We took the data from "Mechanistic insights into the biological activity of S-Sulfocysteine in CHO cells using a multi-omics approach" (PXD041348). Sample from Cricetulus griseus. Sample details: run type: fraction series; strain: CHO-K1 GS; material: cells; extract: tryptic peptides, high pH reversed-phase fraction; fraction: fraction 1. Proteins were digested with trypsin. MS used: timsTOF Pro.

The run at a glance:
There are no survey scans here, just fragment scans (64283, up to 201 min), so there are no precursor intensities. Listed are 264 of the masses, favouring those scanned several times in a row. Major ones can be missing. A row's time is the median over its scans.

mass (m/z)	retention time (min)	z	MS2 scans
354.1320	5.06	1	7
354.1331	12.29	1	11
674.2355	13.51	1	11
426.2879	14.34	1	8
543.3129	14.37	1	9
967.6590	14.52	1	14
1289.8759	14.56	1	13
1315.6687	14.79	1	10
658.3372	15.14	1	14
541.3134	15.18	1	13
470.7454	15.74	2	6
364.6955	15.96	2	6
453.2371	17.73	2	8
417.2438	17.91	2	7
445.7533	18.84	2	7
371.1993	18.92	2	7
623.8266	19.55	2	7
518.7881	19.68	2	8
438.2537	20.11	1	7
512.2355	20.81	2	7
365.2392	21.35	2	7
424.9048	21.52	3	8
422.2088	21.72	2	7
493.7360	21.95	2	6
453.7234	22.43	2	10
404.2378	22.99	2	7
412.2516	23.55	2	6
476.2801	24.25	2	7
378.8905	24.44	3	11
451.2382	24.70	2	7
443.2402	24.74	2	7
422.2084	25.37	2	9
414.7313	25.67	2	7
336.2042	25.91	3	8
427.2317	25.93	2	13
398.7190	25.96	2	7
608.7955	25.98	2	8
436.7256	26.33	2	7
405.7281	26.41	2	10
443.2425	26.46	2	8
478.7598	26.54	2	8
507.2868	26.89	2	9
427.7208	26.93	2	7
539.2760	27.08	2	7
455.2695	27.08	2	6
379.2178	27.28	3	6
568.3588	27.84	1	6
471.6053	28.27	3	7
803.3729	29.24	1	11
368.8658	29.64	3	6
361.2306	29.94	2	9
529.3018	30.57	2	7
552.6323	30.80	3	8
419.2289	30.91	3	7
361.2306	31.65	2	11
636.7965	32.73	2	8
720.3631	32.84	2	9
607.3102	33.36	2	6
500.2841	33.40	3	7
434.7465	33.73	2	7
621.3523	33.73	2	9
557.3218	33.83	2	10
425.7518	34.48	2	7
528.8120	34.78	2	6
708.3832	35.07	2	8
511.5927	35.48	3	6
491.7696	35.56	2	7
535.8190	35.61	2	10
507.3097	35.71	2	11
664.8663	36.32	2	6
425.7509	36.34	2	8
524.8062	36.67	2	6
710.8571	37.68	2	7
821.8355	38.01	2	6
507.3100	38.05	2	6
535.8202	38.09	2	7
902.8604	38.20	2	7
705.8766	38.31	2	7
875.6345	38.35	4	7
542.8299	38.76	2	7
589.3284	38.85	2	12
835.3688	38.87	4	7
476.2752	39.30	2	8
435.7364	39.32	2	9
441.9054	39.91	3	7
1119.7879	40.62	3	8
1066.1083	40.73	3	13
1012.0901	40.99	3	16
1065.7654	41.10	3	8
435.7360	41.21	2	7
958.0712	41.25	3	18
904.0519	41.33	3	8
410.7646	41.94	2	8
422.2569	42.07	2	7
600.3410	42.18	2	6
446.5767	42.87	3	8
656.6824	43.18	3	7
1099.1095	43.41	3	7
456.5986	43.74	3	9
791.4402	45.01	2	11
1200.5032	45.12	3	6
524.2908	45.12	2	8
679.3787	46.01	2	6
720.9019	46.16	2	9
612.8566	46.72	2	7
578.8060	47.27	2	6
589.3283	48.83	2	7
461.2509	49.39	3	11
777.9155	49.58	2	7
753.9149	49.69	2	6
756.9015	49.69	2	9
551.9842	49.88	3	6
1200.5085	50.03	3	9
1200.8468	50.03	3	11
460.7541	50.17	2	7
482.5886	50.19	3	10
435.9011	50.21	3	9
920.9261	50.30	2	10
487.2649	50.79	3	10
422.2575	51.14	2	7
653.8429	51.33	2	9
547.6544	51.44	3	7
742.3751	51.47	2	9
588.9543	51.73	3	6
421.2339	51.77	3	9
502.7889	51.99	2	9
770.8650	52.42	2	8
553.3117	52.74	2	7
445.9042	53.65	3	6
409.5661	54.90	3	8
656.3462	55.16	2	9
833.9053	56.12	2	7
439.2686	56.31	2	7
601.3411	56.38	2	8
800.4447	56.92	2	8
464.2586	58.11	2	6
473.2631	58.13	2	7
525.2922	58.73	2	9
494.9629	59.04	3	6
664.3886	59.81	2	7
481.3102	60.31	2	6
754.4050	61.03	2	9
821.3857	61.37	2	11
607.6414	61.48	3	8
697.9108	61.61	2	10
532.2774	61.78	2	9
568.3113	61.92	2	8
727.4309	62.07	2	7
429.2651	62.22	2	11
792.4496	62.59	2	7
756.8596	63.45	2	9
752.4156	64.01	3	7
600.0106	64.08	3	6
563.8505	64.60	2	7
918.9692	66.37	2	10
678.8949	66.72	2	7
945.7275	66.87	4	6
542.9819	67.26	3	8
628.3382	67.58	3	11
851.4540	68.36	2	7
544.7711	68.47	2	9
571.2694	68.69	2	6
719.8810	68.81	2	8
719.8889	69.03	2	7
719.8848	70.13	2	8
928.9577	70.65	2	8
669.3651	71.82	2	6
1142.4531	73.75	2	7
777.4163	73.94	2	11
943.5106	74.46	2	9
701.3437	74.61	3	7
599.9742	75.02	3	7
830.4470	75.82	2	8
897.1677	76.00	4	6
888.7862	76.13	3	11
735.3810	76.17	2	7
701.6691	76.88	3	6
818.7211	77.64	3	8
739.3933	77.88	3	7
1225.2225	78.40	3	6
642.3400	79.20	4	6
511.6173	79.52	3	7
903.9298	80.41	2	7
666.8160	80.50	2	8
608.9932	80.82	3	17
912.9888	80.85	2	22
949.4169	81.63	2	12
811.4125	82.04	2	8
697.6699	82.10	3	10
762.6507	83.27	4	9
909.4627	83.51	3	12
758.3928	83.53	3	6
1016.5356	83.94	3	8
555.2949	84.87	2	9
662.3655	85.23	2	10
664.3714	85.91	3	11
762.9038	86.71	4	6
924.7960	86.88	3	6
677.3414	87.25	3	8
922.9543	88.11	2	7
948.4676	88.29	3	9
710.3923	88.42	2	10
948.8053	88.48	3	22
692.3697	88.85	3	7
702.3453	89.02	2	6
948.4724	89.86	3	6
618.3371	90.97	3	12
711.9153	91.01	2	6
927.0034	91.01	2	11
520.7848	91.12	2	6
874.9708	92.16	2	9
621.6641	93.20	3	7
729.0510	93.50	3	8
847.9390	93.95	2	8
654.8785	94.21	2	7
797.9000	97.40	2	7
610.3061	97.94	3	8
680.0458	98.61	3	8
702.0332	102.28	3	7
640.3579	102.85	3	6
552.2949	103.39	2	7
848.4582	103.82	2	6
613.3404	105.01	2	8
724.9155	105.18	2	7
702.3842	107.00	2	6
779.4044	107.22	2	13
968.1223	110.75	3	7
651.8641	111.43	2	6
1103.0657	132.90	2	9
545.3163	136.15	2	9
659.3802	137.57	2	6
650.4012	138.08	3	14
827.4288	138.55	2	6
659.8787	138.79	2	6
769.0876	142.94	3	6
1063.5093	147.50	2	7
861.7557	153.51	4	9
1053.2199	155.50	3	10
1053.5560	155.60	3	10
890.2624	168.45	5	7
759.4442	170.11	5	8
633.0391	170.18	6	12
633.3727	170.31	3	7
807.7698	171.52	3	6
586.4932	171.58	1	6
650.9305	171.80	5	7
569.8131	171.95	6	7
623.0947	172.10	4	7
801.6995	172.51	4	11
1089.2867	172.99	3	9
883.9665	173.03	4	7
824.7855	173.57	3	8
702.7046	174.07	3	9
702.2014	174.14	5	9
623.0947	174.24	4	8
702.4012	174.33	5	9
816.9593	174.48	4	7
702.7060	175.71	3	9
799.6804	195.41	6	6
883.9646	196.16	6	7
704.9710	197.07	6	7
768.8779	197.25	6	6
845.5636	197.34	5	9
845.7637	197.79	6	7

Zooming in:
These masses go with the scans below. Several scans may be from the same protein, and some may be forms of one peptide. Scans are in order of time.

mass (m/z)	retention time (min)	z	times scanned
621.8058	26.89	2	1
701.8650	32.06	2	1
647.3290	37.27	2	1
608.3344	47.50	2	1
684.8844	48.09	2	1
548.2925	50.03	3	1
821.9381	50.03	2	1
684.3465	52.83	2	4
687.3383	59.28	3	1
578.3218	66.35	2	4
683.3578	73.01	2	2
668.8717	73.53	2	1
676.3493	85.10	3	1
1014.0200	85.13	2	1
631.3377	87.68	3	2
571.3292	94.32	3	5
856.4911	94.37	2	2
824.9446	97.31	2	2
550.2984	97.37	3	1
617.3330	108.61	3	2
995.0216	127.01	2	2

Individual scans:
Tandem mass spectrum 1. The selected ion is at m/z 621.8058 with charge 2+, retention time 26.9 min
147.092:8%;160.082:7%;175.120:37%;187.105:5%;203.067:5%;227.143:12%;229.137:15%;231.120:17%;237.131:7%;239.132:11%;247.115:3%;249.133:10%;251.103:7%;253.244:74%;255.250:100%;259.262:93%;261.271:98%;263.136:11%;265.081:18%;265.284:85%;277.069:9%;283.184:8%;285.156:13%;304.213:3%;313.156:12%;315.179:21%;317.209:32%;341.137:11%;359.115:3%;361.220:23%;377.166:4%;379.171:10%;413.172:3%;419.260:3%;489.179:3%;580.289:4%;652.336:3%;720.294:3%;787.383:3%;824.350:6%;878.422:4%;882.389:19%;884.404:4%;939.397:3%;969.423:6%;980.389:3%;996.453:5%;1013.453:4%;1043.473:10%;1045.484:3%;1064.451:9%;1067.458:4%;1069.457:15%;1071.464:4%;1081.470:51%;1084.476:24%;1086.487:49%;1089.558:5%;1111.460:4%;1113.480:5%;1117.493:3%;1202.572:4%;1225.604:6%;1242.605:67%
Identified fragments: y1 at 175.120; y3 at 361.220; b1 at 419.260; a3 at 652.336; y7 at 824.350; b5 at 882.389; b6 at 969.423; p at 1242.605
Candidate: [TMTpro]-NC[Carbamidomethyl]TSDSVR - 90%

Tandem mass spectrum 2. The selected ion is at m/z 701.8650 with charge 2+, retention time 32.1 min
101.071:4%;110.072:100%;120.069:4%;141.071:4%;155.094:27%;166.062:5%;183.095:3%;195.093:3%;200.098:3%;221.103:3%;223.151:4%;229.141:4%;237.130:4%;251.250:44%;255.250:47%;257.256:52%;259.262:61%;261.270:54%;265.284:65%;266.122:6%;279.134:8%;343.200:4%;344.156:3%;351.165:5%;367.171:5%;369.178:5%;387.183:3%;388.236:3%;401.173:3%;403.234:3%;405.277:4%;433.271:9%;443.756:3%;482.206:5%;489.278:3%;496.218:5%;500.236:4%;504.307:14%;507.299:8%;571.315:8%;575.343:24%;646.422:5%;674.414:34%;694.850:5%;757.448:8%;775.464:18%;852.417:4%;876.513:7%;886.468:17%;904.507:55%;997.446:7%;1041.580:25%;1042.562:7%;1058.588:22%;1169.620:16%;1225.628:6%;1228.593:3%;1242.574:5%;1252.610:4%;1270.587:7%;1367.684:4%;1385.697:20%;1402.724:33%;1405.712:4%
Identified fragments: Q immonium at 101.071; H immonium at 110.072; y3-H2O at 344.156; int(HQT) at 367.171; a1 at 405.277; b1 at 433.271; y4-NH3 at 482.206; b2 at 504.307; b3 at 575.343; a4 at 646.422; b4 at 674.414; b5-H2O at 757.448; b5 at 775.464; a6 at 876.513; b6 at 904.507; b7 at 1041.580; b8 at 1169.620; p at 1402.724
Candidate: [TMTpro]-QAAVTEHQTN - 99%

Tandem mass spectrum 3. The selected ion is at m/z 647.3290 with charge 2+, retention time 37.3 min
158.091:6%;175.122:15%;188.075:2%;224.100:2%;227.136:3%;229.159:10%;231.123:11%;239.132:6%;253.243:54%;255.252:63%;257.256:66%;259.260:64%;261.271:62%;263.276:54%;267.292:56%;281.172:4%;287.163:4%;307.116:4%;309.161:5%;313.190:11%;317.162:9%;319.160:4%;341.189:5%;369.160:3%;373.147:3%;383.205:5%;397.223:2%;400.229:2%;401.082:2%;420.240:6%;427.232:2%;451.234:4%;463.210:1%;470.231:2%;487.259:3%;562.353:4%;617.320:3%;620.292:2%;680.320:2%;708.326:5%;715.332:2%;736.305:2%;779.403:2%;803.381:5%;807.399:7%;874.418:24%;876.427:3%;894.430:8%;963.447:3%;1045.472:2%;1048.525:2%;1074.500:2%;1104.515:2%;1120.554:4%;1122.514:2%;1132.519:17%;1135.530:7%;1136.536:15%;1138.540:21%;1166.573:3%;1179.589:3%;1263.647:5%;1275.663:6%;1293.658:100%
Identified fragments: y1-NH3 at 158.091; y3-NH3 at 383.205; y3 at 400.229; b1 at 420.240; y4-NH3 at 470.231; y4 at 487.259; b4 at 708.326; a5 at 779.403; y7 at 803.381; b5 at 807.399; y8 at 874.418; b6 at 894.430; p at 1293.658
Candidate: [TMTpro]-DAGC[Carbamidomethyl]VSPQR - 90%

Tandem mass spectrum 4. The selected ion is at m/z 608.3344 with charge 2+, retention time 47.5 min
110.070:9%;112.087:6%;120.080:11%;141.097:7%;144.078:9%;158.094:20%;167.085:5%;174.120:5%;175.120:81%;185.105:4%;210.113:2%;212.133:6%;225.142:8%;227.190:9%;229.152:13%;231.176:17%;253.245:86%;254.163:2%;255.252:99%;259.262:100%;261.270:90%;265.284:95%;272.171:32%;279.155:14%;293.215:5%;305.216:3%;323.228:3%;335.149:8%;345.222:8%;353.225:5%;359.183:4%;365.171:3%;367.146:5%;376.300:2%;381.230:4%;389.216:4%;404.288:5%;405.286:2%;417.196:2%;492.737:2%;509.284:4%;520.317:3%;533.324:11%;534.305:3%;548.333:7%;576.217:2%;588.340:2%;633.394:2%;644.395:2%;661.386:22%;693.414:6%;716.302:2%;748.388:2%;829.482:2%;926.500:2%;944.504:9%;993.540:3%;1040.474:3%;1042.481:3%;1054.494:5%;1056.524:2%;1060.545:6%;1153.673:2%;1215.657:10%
Identified fragments: R-NH3 immonium at 112.087; y1-NH3 at 158.094; y1 at 175.120; y2-H2O at 254.163; y2 at 272.171; cleaved tag at 305.216; b1 at 404.288; b2 at 533.324; a3 at 633.394; b3 at 661.386; b5 at 829.482; b6-H2O at 926.500; b6 at 944.504
Candidate: [TMTpro]-VEQPADPR - 98%

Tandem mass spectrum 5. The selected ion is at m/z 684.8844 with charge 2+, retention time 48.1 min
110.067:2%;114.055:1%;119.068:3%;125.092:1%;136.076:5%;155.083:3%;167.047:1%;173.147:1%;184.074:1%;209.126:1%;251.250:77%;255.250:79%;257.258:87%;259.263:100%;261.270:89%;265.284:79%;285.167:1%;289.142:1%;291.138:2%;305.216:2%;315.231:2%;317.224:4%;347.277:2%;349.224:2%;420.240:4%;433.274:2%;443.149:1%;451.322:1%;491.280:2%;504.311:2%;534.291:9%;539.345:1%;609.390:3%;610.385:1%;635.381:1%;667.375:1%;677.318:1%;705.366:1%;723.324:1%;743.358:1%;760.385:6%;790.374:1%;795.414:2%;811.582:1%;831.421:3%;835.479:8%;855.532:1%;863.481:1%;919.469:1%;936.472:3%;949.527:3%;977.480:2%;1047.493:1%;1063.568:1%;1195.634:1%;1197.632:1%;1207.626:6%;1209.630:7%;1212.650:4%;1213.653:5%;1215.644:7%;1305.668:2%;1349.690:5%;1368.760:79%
Identified fragments: cleaved tag at 305.216; b1 at 420.240; y1 at 451.322; b2 at 534.291; y3 at 609.390; b4-NH3 at 743.358; b4 at 760.385; b5 at 831.421; y5 at 835.479; y6 at 949.527; p at 1368.760
Candidate: [TMTpro]-DNPEASK[TMTpro] - 90%

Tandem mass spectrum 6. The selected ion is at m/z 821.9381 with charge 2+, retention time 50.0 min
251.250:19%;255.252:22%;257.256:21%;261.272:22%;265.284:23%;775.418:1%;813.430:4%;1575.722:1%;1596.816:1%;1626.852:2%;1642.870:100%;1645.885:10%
Identified fragments: b5 at 775.418; p-NH3²⁺ at 813.430; p at 1642.870
Candidate: [TMTpro]-QGGVEEQC[Carbamidomethyl]K[TMTpro] - 60%; or none of these - 40%

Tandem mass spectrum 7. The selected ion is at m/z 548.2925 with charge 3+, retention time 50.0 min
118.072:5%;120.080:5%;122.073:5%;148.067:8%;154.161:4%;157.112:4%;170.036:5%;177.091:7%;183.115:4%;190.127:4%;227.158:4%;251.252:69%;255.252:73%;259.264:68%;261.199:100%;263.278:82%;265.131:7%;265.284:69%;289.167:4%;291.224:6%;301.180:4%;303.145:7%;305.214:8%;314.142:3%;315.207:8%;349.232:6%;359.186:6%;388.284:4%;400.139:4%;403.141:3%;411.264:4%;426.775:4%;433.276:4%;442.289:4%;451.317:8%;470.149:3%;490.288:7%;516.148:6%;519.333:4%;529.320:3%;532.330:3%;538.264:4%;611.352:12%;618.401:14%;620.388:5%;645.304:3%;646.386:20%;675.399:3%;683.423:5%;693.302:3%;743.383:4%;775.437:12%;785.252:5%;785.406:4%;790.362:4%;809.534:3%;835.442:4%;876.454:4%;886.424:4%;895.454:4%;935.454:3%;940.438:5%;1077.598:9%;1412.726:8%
Identified fragments: cleaved tag at 305.214; b1 at 433.276; y1 at 451.317; b2 at 490.288; y2 at 611.352; b4 at 646.386; b5 at 775.437
Candidate: [TMTpro]-QGGVEEQC[Carbamidomethyl]K[TMTpro] - 90%

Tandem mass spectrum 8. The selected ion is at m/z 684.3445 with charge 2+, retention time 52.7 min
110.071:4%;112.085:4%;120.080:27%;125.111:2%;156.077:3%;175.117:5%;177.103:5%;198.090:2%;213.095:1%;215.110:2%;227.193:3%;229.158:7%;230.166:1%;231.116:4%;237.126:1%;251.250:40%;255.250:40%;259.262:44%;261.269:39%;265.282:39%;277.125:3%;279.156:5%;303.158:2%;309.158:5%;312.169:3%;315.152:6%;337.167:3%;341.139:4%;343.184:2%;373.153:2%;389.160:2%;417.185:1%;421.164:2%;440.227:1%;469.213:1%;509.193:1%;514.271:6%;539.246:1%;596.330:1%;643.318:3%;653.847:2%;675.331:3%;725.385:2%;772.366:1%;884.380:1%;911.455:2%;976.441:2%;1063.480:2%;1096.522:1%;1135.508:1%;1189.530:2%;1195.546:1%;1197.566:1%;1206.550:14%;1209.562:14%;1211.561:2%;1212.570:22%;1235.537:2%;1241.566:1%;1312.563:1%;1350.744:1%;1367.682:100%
Identified fragments: F immonium at 120.080; y1 at 175.117; y3-NH3 at 312.169; y5-NH3 at 440.227; y6 at 514.271; b3 at 596.330; y7 at 643.318; p-H2O²⁺ at 675.331; b4 at 725.385; y8 at 772.366; b6 at 911.455; y10 at 976.441; b9 at 1096.522; p at 1367.682
Candidate: [TMTpro]-SGFEEGGAGPR - 90%

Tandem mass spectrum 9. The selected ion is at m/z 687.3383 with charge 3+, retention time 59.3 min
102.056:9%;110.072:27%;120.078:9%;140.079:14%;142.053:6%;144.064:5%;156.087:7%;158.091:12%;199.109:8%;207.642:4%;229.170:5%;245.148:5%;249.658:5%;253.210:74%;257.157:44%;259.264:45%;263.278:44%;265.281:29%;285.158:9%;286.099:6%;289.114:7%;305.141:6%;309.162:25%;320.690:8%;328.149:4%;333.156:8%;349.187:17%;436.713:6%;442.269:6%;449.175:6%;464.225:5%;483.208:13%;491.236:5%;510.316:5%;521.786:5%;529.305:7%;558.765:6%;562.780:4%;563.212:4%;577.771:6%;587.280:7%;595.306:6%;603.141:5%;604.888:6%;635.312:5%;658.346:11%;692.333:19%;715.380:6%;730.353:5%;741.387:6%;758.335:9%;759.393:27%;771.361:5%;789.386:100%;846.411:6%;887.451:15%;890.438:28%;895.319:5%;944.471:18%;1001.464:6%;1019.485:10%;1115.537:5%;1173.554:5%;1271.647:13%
Identified fragments: E immonium at 102.056; H immonium at 110.072; F immonium at 120.078; y1-NH3 at 158.091; int(PET) at 328.149; y8-H2O²⁺ at 436.713; b1 at 442.269; b6-NH3²⁺ at 464.225; b2 at 529.305; y10²⁺ at 558.765; y11²⁺ at 587.280; y5 at 635.312; b3 at 658.346; y6 at 692.333; b4-H2O at 741.387; b4 at 759.393; y7 at 789.386; b5 at 887.451; y8 at 890.438; b6 at 944.471; y9-H2O at 1001.464; y9 at 1019.485; y11 at 1173.554
Candidate: [TMTpro]-HSETQGPETPGSEFPR - 99%

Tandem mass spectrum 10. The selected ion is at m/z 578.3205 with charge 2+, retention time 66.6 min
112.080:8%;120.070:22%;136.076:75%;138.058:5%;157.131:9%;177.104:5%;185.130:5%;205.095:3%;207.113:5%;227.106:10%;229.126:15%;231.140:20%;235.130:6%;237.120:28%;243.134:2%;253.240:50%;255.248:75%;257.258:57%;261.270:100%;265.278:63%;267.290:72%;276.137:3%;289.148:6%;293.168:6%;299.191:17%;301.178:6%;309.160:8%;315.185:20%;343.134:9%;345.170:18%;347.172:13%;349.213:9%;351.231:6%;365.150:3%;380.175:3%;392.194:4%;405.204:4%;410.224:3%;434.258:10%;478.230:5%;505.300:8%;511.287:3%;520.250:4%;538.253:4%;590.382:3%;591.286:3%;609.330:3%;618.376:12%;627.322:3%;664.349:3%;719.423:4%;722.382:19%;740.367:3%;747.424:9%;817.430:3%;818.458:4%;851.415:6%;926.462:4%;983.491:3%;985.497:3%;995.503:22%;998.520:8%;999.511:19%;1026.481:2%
Identified fragments: Y immonium at 136.076; y3-NH3 at 392.194; b1 at 434.258; b2 at 505.300; y4-H2O at 520.250; y4 at 538.253; a3 at 590.382; b3 at 618.376; a4 at 719.423; y6 at 722.382; b4 at 747.424; b5 at 818.458
Candidate: [TMTpro]-EALEAYR - 95%

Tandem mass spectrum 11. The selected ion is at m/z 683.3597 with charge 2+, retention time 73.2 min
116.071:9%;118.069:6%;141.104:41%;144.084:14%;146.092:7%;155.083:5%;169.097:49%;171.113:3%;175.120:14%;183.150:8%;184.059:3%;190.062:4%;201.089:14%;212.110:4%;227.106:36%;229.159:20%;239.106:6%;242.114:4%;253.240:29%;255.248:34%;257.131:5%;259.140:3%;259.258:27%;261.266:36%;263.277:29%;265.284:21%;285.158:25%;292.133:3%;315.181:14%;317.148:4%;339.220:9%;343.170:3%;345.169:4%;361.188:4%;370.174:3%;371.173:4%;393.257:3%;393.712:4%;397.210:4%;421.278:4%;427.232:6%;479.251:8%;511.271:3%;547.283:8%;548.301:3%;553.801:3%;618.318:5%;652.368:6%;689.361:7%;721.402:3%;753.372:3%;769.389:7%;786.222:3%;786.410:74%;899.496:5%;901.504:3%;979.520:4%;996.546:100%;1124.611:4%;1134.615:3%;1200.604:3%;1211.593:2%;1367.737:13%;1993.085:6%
Identified fragments: y1 at 175.120; b2 at 242.114; y2-NH3 at 259.140; int(AAAA) at 285.158; b3 at 370.174; y8²⁺ at 393.712; y5 at 547.283; y11-H2O²⁺ at 553.801; y6 at 618.318; y7 at 689.361; y8-NH3 at 769.389; y8 at 786.410; y9 at 899.496; y10-NH3 at 979.520; y10 at 996.546; y11 at 1124.611
Candidate: [Acetyl]-AQQPLPAAAAETR - 99%

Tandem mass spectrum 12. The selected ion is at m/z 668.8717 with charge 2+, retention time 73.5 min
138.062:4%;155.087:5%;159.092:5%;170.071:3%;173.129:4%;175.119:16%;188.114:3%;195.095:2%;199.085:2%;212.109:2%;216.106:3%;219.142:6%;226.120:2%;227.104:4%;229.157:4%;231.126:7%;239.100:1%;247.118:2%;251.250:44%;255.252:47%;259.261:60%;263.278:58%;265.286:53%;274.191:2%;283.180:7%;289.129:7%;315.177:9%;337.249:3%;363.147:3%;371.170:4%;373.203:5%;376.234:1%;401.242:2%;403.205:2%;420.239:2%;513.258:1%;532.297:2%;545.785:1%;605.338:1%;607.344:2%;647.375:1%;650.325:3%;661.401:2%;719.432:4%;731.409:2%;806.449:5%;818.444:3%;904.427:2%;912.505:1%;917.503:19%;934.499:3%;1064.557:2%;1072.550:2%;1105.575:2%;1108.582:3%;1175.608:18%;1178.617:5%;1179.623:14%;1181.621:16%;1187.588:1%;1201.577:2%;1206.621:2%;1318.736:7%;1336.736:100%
Identified fragments: y1 at 175.119; y2 at 274.191; b1 at 420.239; b4 at 719.432; y6 at 731.409; b5 at 806.449; y7 at 818.444; y8 at 917.503; b6 at 934.499; p at 1336.736
Candidate: [TMTpro]-DVSLSQEVR - 90%

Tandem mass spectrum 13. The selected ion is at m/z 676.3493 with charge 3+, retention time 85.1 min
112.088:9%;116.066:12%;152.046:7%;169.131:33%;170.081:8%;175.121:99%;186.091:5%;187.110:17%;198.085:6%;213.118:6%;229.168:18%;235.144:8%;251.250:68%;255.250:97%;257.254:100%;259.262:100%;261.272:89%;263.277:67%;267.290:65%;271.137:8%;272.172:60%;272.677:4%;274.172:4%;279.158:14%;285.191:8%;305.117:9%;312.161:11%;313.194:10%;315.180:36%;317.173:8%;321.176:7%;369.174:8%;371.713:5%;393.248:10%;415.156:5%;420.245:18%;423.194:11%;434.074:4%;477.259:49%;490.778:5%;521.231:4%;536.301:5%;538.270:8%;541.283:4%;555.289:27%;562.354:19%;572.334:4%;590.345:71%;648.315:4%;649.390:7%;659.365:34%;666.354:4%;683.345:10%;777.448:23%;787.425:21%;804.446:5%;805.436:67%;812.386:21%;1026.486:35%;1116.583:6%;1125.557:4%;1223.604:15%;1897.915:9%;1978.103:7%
Identified fragments: R-NH3 immonium at 112.088; y1 at 175.121; y2 at 272.172; b1 at 420.245; b2 at 477.259; y5-NH3 at 538.270; y5 at 555.289; a3 at 562.354; b3-H2O at 572.334; b3 at 590.345; b4-H2O at 659.365; y6 at 683.345; b5-H2O at 787.425; b5 at 805.436; y7 at 812.386; y9 at 1026.486; b8 at 1116.583; y10 at 1125.557
Candidate: [TMTpro]-DGISQPVDVEQPADPR - 99%

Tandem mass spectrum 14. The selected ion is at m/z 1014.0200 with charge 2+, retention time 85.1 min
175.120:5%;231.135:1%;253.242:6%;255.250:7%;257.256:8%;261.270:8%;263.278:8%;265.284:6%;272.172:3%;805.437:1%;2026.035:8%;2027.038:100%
The same neutral mass as scan 13, in a different charge state and at about the same time. The peaks in common include that scan's b5, y1 and y2.
Identified fragments: y1 at 175.120; y2 at 272.172; b5 at 805.437; p at 2027.038
Candidate: [TMTpro]-DGISQPVDVEQPADPR - 60%; or none of these - 40%

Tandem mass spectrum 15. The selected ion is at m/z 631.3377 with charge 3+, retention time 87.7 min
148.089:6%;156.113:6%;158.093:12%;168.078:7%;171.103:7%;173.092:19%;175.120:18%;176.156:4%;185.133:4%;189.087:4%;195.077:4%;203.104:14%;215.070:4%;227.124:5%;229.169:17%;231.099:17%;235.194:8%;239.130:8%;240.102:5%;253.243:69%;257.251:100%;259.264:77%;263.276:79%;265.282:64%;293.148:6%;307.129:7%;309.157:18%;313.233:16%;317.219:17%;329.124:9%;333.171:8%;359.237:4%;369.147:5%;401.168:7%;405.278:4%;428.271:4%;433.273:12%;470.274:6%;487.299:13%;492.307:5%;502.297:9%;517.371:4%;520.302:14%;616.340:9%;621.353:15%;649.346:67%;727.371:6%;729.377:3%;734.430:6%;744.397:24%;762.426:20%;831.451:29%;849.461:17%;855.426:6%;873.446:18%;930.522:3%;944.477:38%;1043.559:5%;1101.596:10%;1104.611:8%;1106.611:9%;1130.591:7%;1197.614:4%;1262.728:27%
Identified fragments: y1-NH3 at 158.093; y1 at 175.120; y3 at 359.237; a1 at 405.278; b1 at 433.273; y4-NH3 at 470.274; y4 at 487.299; a2 at 492.307; b2-H2O at 502.297; b2 at 520.302; y5 at 616.340; a3 at 621.353; b3 at 649.346; y6-NH3 at 727.371; a4 at 734.430; y6 at 744.397; b4 at 762.426; b5-H2O at 831.451; b5 at 849.461; y7-H2O at 855.426; y7 at 873.446; b6-H2O at 930.522; y8 at 944.477; y9 at 1043.559; y10 at 1130.591
Candidate: [TMTpro]-QSELSVAEQEQALR - 99%

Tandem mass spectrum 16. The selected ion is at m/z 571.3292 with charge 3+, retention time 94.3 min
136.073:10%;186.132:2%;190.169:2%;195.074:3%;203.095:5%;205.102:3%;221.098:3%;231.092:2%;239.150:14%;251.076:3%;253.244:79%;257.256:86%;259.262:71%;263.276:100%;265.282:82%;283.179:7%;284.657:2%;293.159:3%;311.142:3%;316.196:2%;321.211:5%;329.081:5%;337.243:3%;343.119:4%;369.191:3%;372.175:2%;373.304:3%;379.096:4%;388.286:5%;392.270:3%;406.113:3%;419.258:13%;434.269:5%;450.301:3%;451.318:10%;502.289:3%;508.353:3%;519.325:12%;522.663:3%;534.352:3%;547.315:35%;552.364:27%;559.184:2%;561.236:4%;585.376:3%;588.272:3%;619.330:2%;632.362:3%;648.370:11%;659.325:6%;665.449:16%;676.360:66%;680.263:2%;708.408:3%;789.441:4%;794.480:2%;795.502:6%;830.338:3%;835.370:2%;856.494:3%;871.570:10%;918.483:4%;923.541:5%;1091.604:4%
Identified fragments: int(EIE) at 372.175; b1 at 419.258; y1 at 451.318; a2 at 519.325; y2-H2O at 534.352; b2 at 547.315; y2 at 552.364; a3 at 648.370; b3-NH3 at 659.325; y3 at 665.449; b3 at 676.360; b4 at 789.441; y4 at 794.480; b5 at 918.483; y5 at 923.541
Candidate: [TMTpro]-NQEIEELTK[TMTpro] - 99%

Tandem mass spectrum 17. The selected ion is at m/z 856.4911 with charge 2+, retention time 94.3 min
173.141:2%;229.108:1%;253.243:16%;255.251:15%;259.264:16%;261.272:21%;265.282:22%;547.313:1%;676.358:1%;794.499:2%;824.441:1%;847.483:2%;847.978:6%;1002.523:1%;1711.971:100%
Identified fragments: b2 at 547.313; b3 at 676.358; y4 at 794.499; p-H2O²⁺ at 847.483; p-NH3²⁺ at 847.978; p at 1711.971
Candidate: [TMTpro]-NQEIEELTK[TMTpro] - 90%

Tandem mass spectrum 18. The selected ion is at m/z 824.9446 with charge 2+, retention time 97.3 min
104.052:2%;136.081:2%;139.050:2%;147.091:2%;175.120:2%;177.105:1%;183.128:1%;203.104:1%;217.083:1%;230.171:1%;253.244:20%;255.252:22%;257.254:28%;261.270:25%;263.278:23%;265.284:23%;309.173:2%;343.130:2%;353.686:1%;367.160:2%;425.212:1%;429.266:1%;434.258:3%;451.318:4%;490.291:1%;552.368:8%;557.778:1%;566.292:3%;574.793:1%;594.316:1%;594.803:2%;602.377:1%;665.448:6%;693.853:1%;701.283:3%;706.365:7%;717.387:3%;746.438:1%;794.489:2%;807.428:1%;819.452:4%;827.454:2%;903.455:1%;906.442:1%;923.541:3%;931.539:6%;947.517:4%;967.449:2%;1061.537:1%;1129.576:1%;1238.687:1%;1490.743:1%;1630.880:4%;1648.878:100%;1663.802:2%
Identified fragments: y1 at 175.120; b1 at 434.258; y6 at 717.387; b4 at 746.438; y8 at 903.455; p at 1648.878
Candidate: [TMTpro]-EQALADLNSVER - 90%

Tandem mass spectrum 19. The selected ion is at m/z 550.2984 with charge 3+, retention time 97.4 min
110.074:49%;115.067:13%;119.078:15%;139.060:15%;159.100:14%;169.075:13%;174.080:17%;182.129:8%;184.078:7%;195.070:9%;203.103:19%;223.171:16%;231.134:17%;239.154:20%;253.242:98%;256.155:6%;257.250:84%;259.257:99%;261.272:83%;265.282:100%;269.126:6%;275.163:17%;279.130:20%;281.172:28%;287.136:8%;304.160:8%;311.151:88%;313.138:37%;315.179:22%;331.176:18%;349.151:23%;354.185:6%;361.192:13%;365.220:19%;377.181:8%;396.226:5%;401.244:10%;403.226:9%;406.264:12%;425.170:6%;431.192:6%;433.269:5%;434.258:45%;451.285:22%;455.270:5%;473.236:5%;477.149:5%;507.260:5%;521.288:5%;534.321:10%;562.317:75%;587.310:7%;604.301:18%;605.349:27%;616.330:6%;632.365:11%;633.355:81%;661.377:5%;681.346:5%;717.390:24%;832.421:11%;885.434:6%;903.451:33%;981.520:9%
Same neutral mass as scan 18, at another charge and at about the same time. Shared peaks include scan 18's b1, y6 and y8.
Identified fragments: y2-NH3 at 287.136; y2 at 304.160; y3 at 403.226; a1 at 406.264; b1 at 434.258; y4-NH3 at 473.236; a2 at 534.321; b2 at 562.317; y5 at 604.301; a3 at 605.349; b3-NH3 at 616.330; b3 at 633.355; y6 at 717.390; y7 at 832.421; y8-H2O at 885.434; y8 at 903.451
Candidate: [TMTpro]-EQALADLNSVER - 99%

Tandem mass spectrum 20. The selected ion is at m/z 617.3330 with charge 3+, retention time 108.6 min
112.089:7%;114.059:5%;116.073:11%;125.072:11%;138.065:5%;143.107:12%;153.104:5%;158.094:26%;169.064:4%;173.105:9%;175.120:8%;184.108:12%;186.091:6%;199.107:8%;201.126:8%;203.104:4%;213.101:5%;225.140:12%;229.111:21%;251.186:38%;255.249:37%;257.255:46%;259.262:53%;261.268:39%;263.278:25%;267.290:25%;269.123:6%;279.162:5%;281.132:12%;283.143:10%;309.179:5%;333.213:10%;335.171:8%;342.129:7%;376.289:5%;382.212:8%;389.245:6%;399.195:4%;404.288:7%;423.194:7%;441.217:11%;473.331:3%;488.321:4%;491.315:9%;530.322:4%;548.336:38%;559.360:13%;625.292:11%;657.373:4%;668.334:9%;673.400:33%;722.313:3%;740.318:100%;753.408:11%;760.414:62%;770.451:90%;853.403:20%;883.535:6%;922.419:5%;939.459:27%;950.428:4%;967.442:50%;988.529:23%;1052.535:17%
Identified fragments: y1-NH3 at 158.094; y1 at 175.120; int(PED) at 342.129; y3 at 389.245; b3 at 399.195; y4 at 488.321; y5 at 559.360; b5 at 625.292; y6 at 673.400; b6-H2O at 722.313; b6 at 740.318; y7 at 770.451; b7 at 853.403; y8 at 883.535; b8-NH3 at 950.428; b8 at 967.442
Candidate: [Acetyl]-AERPEDLNLPNAVITR - 99%

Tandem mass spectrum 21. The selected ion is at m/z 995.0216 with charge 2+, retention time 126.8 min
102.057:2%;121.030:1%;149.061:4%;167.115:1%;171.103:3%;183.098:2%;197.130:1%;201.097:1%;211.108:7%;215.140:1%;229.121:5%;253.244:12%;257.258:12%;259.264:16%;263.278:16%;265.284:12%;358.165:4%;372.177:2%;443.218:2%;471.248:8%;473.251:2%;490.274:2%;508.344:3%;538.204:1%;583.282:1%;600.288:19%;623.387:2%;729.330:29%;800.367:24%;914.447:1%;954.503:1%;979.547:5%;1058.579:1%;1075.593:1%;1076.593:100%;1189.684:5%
Identified fragments: a1 at 102.057; b2-H2O at 211.108; b2 at 229.121; b3 at 358.165; int(ELE) at 372.177; int(LEEA) at 443.218; b4 at 471.248; y2 at 508.344; b5 at 600.288; b6 at 729.330; b7 at 800.367; y7 at 979.547; y8-H2O at 1058.579; y8 at 1076.593; y9 at 1189.684
Candidate: [Acetyl]-SVELEEALPPTSADGK[TMTpro] - 99%

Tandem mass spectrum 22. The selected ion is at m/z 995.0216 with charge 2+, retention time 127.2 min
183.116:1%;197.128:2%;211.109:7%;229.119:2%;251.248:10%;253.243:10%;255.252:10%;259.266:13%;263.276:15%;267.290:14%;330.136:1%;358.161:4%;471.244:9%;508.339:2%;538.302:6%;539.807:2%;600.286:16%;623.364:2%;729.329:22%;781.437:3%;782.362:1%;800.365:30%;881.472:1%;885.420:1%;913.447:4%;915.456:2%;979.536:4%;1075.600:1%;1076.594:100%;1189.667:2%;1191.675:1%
The same precursor as scan 21 and at about the same time. The peaks in common include that scan's b4, b5, b6, b7, y2, y7, y8 and y9.
Identified fragments: b2-H2O at 211.109; b2 at 229.119; b3 at 358.161; b4 at 471.244; y2 at 508.339; b5 at 600.286; y3 at 623.364; b6 at 729.329; y5 at 781.437; b7-H2O at 782.362; b7 at 800.365; b8 at 913.447; y7 at 979.536; y8 at 1076.594; y9 at 1189.667
Candidate: [Acetyl]-SVELEEALPPTSADGK[TMTpro] - 99%

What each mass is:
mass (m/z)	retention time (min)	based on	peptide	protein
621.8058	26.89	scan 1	[TMTpro]-NC[Carbamidomethyl]TSDSVR	Ptk2
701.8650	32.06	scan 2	[TMTpro]-QAAVTEHQTN	Mto1
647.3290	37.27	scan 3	[TMTpro]-DAGC[Carbamidomethyl]VSPQR	Mto1
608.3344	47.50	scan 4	[TMTpro]-VEQPADPR	Tacc1
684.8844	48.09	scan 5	[TMTpro]-DNPEASK[TMTpro]	Dock9
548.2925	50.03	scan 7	[TMTpro]-QGGVEEQC[Carbamidomethyl]K[TMTpro]	Dock9
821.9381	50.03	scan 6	[TMTpro]-QGGVEEQC[Carbamidomethyl]K[TMTpro] (uncertain)	Dock9, if the peptide is right
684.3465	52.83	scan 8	[TMTpro]-SGFEEGGAGPR	Gigyf1
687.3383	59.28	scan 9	[TMTpro]-HSETQGPETPGSEFPR	Coq9
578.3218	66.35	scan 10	[TMTpro]-EALEAYR	Pole3
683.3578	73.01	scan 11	[Acetyl]-AQQPLPAAAAETR	Dock9
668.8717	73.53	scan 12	[TMTpro]-DVSLSQEVR	Mto1
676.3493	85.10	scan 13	[TMTpro]-DGISQPVDVEQPADPR	Tacc1
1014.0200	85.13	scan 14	[TMTpro]-DGISQPVDVEQPADPR (uncertain)	Tacc1, if the peptide is right
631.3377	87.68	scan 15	[TMTpro]-QSELSVAEQEQALR	Ccdc22
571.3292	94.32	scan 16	[TMTpro]-NQEIEELTK[TMTpro]	Tacc1
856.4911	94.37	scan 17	[TMTpro]-NQEIEELTK[TMTpro]	Tacc1
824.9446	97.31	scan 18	[TMTpro]-EQALADLNSVER	Tacc1
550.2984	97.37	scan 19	[TMTpro]-EQALADLNSVER	Tacc1
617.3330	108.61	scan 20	[Acetyl]-AERPEDLNLPNAVITR	Pole3
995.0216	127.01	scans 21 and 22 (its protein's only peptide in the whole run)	[Acetyl]-SVELEEALPPTSADGK[TMTpro]	H1.10 linker histone (A0A8C2M9P6) (rests on one peptide)

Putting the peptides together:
- Scans 2, 3 and 12: 3 peptides of 5-taurinomethyluridine-[tRNA] synthase subunit MTO1, mitochondrial (Mto1, A0A9J7JFE2). These scans cover residues 513-521, 642-650 and 689-698 of its 698 residues.
- Scans 4, 13, 16, 17, 18 and 19: 4 peptides of Transforming, acidic coiled-coil containing protein 1 (Tacc1, A0A8C2LAP1). These scans cover residues 349-364, 639-650 and 748-756 of its 769 residues. Scan 14 may belong here too.
- Scans 5, 7 and 11: 3 peptides of Dedicator of cytokinesis protein 9 isoform X3 (Dock9, A0A9J7F2H8). These scans cover residues 2-14, 1012-1018 and 1919-1927 of its 2117 residues. Scan 6 may belong here too.
- Scans 10 and 20: 2 peptides of DNA polymerase epsilon subunit 3 (Pole3, A0A3L7I795). These scans cover residues 2-17 and 87-93 of its 146 residues.